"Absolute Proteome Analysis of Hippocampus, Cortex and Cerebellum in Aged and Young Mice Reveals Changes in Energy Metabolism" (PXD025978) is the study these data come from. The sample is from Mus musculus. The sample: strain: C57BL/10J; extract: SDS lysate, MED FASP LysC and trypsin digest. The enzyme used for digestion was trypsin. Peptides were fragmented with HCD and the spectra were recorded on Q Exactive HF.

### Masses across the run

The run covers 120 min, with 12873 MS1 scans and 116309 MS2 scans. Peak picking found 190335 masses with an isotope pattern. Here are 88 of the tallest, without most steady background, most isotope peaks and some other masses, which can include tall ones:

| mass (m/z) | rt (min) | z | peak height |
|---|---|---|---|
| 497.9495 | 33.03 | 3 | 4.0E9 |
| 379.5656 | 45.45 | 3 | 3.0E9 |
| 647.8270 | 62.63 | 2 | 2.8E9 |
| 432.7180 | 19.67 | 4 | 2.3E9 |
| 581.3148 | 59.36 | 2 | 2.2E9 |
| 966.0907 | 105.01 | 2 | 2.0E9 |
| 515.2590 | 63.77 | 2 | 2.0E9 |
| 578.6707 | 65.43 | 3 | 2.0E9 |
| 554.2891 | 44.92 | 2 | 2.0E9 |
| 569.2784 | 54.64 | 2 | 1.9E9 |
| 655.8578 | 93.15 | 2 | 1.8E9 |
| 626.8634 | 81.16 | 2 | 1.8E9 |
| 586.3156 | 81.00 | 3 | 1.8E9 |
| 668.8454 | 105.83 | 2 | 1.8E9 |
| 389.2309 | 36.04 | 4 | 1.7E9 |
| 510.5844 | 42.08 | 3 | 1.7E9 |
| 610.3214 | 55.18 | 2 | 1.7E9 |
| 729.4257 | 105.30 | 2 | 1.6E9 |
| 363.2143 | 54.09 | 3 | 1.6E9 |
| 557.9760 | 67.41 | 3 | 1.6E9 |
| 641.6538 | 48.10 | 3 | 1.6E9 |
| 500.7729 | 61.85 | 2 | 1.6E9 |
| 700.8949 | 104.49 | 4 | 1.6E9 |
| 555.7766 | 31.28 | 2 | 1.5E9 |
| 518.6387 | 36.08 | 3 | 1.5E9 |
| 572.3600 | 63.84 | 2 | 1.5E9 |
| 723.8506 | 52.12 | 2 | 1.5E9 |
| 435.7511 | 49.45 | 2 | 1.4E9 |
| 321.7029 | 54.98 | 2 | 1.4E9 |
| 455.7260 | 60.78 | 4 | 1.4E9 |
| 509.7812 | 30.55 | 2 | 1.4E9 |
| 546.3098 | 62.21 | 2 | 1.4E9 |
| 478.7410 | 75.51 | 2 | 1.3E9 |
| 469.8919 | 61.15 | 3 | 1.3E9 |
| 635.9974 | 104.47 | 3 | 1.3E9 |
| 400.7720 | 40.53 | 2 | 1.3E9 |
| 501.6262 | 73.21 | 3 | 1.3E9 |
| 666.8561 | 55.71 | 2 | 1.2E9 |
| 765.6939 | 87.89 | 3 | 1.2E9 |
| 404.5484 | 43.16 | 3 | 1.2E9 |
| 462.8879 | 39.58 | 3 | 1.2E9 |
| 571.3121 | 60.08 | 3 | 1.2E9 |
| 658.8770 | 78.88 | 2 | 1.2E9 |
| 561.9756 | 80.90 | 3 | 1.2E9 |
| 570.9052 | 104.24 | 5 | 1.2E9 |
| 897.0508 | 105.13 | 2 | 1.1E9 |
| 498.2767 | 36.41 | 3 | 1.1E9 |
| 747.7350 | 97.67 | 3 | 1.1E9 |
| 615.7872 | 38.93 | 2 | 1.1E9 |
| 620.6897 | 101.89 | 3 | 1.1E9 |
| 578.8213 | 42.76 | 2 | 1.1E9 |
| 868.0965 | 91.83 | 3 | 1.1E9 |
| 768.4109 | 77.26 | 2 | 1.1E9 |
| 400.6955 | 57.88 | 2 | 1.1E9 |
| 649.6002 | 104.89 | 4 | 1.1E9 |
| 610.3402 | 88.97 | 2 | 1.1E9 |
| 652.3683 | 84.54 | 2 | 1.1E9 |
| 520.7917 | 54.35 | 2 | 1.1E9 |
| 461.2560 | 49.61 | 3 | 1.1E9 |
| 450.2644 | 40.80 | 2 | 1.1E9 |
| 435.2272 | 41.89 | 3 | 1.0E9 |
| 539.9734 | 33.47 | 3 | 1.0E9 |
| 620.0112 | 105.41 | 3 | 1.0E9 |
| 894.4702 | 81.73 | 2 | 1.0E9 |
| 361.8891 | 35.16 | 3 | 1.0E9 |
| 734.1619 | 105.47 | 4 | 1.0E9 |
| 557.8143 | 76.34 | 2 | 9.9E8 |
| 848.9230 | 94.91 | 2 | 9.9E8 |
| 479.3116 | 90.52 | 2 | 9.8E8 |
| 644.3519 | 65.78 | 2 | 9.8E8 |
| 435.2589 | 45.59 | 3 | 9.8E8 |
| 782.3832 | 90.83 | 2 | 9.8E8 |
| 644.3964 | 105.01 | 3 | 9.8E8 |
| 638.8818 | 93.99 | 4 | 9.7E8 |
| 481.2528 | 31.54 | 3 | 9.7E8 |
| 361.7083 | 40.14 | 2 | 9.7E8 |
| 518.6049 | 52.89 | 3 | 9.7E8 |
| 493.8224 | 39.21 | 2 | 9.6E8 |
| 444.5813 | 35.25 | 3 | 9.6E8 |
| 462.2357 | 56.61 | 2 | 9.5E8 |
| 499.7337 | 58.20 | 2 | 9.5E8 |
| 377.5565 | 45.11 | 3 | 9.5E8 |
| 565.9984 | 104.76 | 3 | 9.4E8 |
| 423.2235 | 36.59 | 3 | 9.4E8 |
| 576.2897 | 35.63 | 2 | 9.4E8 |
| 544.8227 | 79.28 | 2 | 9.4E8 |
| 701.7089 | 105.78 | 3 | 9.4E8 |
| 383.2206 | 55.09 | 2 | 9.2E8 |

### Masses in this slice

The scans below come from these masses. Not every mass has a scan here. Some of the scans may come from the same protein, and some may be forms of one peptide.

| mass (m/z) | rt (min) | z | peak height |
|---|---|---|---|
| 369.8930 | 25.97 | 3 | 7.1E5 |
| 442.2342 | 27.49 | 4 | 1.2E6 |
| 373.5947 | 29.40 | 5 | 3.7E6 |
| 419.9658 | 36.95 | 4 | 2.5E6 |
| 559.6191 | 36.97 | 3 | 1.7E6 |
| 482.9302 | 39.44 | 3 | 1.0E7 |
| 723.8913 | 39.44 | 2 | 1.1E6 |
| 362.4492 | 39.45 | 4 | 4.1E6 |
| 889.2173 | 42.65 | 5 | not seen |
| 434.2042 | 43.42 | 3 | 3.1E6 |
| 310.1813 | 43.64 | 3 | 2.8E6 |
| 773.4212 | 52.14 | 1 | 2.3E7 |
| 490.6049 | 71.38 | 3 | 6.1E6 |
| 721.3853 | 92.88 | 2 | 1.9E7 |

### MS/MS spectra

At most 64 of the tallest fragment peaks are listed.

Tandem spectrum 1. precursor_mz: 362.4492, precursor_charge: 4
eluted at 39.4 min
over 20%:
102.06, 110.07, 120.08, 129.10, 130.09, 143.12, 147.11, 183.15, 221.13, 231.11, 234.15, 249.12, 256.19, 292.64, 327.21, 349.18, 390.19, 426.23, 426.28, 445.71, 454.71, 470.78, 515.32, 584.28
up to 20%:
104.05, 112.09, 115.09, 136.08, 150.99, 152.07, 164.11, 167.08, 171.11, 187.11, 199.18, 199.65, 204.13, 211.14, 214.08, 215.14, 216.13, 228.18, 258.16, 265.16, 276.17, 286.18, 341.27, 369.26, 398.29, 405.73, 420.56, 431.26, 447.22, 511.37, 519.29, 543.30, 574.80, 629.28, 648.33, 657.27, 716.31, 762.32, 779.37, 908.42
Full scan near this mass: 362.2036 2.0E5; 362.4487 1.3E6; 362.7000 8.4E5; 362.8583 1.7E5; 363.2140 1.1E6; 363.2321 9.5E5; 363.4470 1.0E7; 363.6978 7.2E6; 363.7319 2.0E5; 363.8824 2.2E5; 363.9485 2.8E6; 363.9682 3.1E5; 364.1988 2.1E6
Fragment annotation: 147.11 [y1], 234.15 [y2], 519.29 [y4], 648.33 [y5], 779.37 [y6], 390.19 [y6++], 908.42 [y7], 454.71 [y7++], 426.23 [y10+++], 171.11 [b2], 327.21 [b3], 164.11 [b3++], 426.28 [b4], 129.10 [y1-H2O], 130.09 [y1-NH3], 216.13 [y2-H2O], 445.71 [y7-H2O++], 143.12 [a2], 398.29 [a4], 369.26 [int LRV], 102.06 [imm(E)], 104.05 [imm(M)], 112.09 [imm(R-NH3)]
Putative peptide: GLRVIEMERESK
Confidence: 0.99
From: Cytoskeleton-associated protein 5 (Ckap5, A2AGT5)

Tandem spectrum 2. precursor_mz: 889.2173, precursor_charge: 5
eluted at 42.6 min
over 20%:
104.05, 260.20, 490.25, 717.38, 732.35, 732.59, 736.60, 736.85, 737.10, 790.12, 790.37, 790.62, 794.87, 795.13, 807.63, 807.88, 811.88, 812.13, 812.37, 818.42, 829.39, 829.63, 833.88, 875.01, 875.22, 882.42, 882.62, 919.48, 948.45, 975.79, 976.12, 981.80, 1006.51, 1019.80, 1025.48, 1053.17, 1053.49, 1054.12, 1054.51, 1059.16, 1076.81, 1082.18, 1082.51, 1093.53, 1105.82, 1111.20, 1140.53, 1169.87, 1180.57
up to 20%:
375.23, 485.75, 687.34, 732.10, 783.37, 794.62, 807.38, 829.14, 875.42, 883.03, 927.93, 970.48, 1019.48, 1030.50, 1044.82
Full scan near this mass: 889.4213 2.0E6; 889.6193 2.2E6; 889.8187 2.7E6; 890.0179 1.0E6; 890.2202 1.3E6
Fragment annotation: 260.20 [y2], 375.23 [y3], 490.25 [y4], 717.38 [y6], 818.42 [y7], 919.48 [y8], 1006.51 [y9], 1093.53 [y10], 1180.57 [y11], 829.39 [y16++], 1030.50 [b17++], 687.34 [b17+++], 981.80 [b26+++], 1025.48 [b27+++], 1059.16 [b28+++], 1082.51 [y21-H2O++], 104.05 [imm(M)]
Putative peptide: LSQLRESREQHQHSDLDSNQTHSAGTMTSSSSTTNIDDLK
Confidence: 0.90
From: Cytoskeleton-associated protein 5 (Ckap5, A2AGT5)

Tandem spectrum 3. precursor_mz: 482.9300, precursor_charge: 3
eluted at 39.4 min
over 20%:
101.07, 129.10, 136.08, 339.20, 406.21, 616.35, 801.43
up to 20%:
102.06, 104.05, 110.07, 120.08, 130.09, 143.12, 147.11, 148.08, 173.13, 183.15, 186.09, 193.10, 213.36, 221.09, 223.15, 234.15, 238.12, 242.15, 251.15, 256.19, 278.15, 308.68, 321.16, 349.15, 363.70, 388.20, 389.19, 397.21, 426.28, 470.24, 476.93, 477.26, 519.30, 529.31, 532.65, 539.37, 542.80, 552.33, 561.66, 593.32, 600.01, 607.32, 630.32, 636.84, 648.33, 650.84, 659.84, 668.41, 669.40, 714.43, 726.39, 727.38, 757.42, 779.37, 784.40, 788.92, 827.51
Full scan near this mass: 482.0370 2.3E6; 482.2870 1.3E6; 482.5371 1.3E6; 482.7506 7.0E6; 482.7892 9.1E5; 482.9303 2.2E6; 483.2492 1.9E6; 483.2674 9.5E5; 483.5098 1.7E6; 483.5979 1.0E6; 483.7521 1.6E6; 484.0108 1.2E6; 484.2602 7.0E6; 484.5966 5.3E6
The same neutral mass as scan 1, at another charge and at about the same time. Shared peaks include scan 1's b4, y1, y2, y5 and y6.
Fragment annotation: 147.11 [y1], 234.15 [y2], 648.33 [y5], 779.37 [y6], 426.28 [b4], 539.37 [b5], 668.41 [b6], 542.80 [b9++], 607.32 [b10++], 650.84 [b11++], 129.10 [y1-H2O], 130.09 [y1-NH3], 630.32 [y5-H2O], 143.12 [a2], 476.93 [p-H2O+++], 102.06 [imm(E)], 104.05 [imm(M)], 477.26 [p-H2O+++ iso1]
Putative peptide: GLRVIEMERESK
Confidence: 0.99
From: Cytoskeleton-associated protein 5 (Ckap5, A2AGT5)
Likely also present: YGQPIQMK, charge 2, m/z 482.75; its peaks: 221.09 [b2], 278.15 [y2], 349.15 [b3], 406.21 [y3], 519.30 [y4], 616.35 [y5], 801.43 [y7]

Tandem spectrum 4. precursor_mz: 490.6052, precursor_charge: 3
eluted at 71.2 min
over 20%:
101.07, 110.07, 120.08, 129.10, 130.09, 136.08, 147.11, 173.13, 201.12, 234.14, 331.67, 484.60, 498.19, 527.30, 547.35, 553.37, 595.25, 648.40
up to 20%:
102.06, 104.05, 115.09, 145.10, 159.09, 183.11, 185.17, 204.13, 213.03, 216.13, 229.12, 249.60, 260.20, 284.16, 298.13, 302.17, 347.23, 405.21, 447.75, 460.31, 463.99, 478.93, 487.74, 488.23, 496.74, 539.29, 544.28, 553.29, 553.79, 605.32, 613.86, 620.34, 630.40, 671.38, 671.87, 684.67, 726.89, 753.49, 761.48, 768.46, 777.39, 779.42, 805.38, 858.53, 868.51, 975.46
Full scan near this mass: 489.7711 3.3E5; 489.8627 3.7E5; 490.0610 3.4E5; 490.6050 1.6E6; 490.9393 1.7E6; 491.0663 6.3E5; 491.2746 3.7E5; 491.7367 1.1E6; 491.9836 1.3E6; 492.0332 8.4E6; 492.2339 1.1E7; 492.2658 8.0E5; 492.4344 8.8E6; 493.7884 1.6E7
Fragment annotation: 147.11 [y1], 234.14 [y2], 347.23 [y3], 460.31 [y4], 547.35 [y5], 648.40 [y6], 761.48 [y7], 858.53 [y8], 613.86 [y11++], 671.38 [y12++], 129.10 [y1-H2O], 130.09 [y1-NH3], 216.13 [y2-H2O], 498.19 [b4-NH3], 249.60 [b4-NH3++], 595.25 [b5-NH3], 298.13 [b5-NH3++], 805.38 [b7-NH3], 496.74 [b9-H2O++], 553.29 [b10-H2O++], 101.07 [a1], 484.60 [p-H2O+++], 173.13 [int SL-CO], 183.11 [int SL-H2O], 201.12 [int SL], 284.16 [int LTS-H2O], 302.17 [int LTS], 553.79 [b10-H2O++ iso1]
Putative peptide: QDDRPPLTSLLSK
Confidence: 0.99
From: Cytoskeleton-associated protein 5 (Ckap5, A2AGT5)

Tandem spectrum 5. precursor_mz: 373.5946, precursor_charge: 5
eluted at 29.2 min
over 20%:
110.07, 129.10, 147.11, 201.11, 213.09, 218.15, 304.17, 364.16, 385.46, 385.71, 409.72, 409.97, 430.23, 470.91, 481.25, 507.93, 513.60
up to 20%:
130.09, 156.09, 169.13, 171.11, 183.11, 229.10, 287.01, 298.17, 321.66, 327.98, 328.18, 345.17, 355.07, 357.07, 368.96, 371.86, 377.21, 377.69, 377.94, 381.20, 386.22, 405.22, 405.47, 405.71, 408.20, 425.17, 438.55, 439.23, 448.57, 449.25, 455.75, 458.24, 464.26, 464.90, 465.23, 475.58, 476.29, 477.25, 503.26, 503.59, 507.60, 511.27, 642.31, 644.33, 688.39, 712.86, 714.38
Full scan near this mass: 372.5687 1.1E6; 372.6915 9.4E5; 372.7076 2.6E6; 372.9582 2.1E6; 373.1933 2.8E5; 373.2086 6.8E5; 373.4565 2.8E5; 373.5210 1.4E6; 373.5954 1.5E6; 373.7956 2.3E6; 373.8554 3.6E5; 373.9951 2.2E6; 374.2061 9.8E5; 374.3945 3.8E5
Fragment annotation: none made
Putative peptide: no peptide assigned

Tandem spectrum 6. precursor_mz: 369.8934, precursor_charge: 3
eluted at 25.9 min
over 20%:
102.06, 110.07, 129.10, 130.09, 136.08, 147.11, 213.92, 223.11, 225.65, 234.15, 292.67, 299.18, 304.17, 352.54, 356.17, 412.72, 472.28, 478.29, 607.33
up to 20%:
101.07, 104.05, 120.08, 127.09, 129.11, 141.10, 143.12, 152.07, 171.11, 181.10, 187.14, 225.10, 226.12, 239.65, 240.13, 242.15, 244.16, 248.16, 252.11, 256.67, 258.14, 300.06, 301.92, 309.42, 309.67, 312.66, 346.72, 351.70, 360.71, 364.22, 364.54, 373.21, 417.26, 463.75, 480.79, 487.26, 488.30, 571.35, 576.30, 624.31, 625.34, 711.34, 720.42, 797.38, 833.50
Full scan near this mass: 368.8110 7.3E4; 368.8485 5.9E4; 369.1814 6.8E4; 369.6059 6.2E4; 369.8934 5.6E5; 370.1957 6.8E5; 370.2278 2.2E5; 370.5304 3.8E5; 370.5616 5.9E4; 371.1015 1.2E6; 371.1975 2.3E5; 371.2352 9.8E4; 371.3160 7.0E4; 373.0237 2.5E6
Fragment annotation: 147.11 [y1], 478.29 [b4], 239.65 [b4++], 607.33 [b5], 304.17 [b5++], 720.42 [b6], 360.71 [b6++], 833.50 [b7], 417.26 [b7++], 129.10 [y1-H2O], 130.09 [y1-NH3], 258.14 [y2-NH3], 351.70 [b6-H2O++], 472.28 [b8-H2O++], 364.22 [p-NH3+++], 101.07 [imm(Q)], 102.06 [imm(E)], 110.07 [imm(H)], 129.11 [imm(R)]
Putative peptide: ARLHEILQK
Confidence: 0.95
From: Inositol hexakisphosphate and diphosphoinositol-pentakisphosphate kinase 2 (Ppip5k2, Q6ZQB6)

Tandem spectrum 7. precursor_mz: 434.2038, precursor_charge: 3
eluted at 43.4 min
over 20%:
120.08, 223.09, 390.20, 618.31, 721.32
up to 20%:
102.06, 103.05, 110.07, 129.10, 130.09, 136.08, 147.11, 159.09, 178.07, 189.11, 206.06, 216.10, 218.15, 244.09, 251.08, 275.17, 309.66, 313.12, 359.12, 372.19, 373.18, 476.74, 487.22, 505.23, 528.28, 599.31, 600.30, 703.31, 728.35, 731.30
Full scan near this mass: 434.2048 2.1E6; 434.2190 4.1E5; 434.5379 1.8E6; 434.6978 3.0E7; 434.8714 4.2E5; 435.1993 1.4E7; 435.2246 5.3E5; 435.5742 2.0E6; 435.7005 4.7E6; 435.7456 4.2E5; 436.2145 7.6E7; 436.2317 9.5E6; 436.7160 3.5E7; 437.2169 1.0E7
Fragment annotation: 528.28 [y4], 599.31 [y5], 728.35 [y6], 244.09 [b2], 476.74 [y8-H2O++], 313.12 [b3-H2O], 216.10 [a2], 102.06 [imm(E)], 110.07 [imm(H)]
Putative peptide: NESELEAHLCR
Confidence: 0.90
From: Cytoskeleton-associated protein 5 (Ckap5, A2AGT5)

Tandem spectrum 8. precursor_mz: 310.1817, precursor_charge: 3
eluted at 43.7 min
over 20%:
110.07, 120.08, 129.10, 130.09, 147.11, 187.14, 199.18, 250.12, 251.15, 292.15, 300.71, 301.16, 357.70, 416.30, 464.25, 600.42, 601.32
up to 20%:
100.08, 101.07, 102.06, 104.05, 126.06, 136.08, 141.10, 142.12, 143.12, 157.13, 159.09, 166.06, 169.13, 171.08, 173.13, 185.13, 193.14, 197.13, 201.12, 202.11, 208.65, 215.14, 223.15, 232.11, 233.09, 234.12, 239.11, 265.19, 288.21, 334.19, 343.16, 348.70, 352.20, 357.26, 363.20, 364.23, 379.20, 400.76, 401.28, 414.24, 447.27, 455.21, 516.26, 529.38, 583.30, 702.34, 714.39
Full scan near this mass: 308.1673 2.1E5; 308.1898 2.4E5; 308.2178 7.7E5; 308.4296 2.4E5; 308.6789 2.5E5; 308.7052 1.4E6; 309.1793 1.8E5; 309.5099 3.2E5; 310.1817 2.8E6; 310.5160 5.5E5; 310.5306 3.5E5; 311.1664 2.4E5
Fragment annotation: 147.11 [y1], 250.12 [y2], 363.20 [y3], 464.25 [y4], 601.32 [y5], 301.16 [y5++], 714.39 [y6], 357.70 [y6++], 414.24 [y7++], 215.14 [b2], 129.10 [y1-H2O], 130.09 [y1-NH3], 232.11 [y2-H2O], 233.09 [y2-NH3], 583.30 [y5-H2O], 292.15 [y5-H2O++], 348.70 [y6-H2O++], 197.13 [b2-H2O], 447.27 [b4-H2O], 187.14 [a2], 223.15 [int LH-CO], 239.11 [int HT], 251.15 [int LH], 334.19 [int LHT-H2O], 352.20 [int LHT], 364.23 [int LLH], 455.21 [int HTLC], 110.07 [imm(H)]
Putative peptide: TLLHTLCK
Confidence: 0.99
From: Cytoskeleton-associated protein 5 (Ckap5, A2AGT5)

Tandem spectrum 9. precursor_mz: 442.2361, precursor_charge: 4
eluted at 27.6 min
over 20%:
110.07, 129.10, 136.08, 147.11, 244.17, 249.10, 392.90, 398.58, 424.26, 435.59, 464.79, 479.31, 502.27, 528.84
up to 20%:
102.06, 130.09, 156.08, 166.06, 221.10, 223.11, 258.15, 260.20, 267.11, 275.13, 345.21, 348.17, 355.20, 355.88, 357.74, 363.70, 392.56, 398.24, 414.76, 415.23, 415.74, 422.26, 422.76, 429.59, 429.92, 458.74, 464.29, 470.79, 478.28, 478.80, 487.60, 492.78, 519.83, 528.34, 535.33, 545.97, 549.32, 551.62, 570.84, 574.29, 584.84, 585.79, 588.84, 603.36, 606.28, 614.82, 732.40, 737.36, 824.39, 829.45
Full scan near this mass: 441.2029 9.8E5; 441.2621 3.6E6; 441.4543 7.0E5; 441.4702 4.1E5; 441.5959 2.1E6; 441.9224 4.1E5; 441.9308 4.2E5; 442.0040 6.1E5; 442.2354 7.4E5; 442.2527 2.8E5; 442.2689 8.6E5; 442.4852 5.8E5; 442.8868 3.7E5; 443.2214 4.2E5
Fragment annotation: 147.11 [y1], 603.36 [y5], 732.40 [y6], 829.45 [y7], 415.23 [y7++], 458.74 [y8++], 551.62 [y15+++], 258.15 [b3], 129.10 [y1-H2O], 130.09 [y1-NH3], 102.06 [imm(E)], 136.08 [imm(Y)]
Putative peptide: IGSRSSVYSPESNVRK
Confidence: 0.90
From: Inositol hexakisphosphate and diphosphoinositol-pentakisphosphate kinase 2 (Ppip5k2, Q6ZQB6)

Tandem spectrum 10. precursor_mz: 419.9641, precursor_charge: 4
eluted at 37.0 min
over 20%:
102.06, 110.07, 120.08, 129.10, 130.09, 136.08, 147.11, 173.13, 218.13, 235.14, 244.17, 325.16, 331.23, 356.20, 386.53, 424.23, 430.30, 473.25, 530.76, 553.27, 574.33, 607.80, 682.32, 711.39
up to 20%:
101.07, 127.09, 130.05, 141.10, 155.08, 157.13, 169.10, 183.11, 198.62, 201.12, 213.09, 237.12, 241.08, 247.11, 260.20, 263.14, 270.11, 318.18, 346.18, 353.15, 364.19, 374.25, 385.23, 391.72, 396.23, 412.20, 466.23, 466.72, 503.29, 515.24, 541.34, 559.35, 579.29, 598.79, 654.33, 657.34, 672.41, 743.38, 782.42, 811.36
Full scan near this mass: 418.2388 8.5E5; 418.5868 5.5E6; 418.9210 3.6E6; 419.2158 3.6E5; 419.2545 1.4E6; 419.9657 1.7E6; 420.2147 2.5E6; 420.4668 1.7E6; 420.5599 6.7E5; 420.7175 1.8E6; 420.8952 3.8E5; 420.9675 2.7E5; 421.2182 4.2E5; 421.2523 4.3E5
Fragment annotation: 147.11 [y1], 374.25 [y3], 503.29 [y4], 574.33 [y5], 711.39 [y6], 356.20 [y6++], 782.42 [y7], 391.72 [y7++], 473.25 [y8++], 530.76 [y9++], 579.29 [y10++], 386.53 [y10+++], 607.80 [y11++], 657.34 [y12++], 263.14 [b2], 364.19 [b3], 129.10 [y1-H2O], 130.09 [y1-NH3], 598.79 [y11-H2O++], 346.18 [b3-H2O], 235.14 [a2], 127.09 [int GP-CO], 155.08 [int GP], 173.13 [int TV-CO], 183.11 [int TV-H2O], 201.12 [int TV], 213.09 [int PD], 270.11 [int GPD], 102.06 [imm(E)], 110.07 [imm(H)], 136.08 [imm(Y)]
Putative peptide: VYTVGPDYAHAEARK
Confidence: 0.99
From: Inositol hexakisphosphate and diphosphoinositol-pentakisphosphate kinase 2 (Ppip5k2, Q6ZQB6) (or a close relative)

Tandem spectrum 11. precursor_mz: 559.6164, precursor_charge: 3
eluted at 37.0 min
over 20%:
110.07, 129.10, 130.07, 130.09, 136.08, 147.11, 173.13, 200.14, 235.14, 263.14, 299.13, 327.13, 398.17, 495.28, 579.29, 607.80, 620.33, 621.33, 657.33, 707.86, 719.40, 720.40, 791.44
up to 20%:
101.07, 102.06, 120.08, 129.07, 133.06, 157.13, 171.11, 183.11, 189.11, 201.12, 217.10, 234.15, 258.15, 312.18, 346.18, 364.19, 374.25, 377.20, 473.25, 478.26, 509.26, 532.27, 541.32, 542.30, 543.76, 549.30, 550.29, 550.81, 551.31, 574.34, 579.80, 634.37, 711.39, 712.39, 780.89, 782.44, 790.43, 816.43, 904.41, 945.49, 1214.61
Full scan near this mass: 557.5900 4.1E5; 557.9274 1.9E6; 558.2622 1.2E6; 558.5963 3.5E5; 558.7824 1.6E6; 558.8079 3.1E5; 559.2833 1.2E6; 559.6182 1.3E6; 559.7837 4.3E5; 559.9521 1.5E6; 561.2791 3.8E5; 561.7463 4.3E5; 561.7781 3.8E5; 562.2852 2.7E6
The same neutral mass as scan 10, at another charge and at about the same time. The peaks in common include scan 10's y3, y5, y6, y7, y8++, y10++, y11++ and y12++.
Fragment annotation: 147.11 [y1], 374.25 [y3], 574.34 [y5], 711.39 [y6], 782.44 [y7], 945.49 [y8], 473.25 [y8++], 579.29 [y10++], 1214.61 [y11], 607.80 [y11++], 657.33 [y12++], 707.86 [y13++], 263.14 [b2], 364.19 [b3], 129.10 [y1-H2O], 130.09 [y1-NH3], 346.18 [b3-H2O], 235.14 [a2], 258.15 [int TVG], 102.06 [imm(E)], 110.07 [imm(H)], 136.08 [imm(Y)]
Putative peptide: VYTVGPDYAHAEARK
Confidence: 0.99
From: Inositol hexakisphosphate and diphosphoinositol-pentakisphosphate kinase 2 (Ppip5k2, Q6ZQB6) (or a close relative)

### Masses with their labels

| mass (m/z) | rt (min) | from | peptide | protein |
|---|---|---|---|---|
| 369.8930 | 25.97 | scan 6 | ARLHEILQK | Ppip5k2 |
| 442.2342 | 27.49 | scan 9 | IGSRSSVYSPESNVRK | Ppip5k2 |
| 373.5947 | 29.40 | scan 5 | unassigned | - |
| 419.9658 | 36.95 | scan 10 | VYTVGPDYAHAEARK | Ppip5k2 (or a close relative) |
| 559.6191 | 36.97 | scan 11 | VYTVGPDYAHAEARK | Ppip5k2 (or a close relative) |
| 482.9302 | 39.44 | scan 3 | GLRVIEMERESK | Ckap5 |
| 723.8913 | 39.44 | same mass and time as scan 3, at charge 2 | GLRVIEMERESK | Ckap5 |
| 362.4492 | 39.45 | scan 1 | GLRVIEMERESK | Ckap5 |
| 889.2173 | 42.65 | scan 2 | LSQLRESREQHQHSDLDSNQTHSAGTMTSSSSTTNIDDLK | Ckap5 |
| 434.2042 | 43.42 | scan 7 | NESELEAHLCR | Ckap5 |
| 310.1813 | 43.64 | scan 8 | TLLHTLCK | Ckap5 |
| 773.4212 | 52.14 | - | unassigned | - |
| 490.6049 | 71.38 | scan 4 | QDDRPPLTSLLSK | Ckap5 |
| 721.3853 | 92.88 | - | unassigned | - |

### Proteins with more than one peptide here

- Scans 1, 2, 3, 4, 7 and 8: 5 peptides of Cytoskeleton-associated protein 5 (Ckap5, A2AGT5). These scans cover residues 1762-1769, 1786-1796, 1883-1894, 1953-1965 and 1982-2021 of its 2032 residues.
- Scans 6, 9, 10 and 11: 3 peptides of Inositol hexakisphosphate and diphosphoinositol-pentakisphosphate kinase 2 (Ppip5k2, Q6ZQB6). These scans cover residues 221-236, 255-269 and 627-635 of its 1129 residues. 1 of the peptides could also come from a close relative.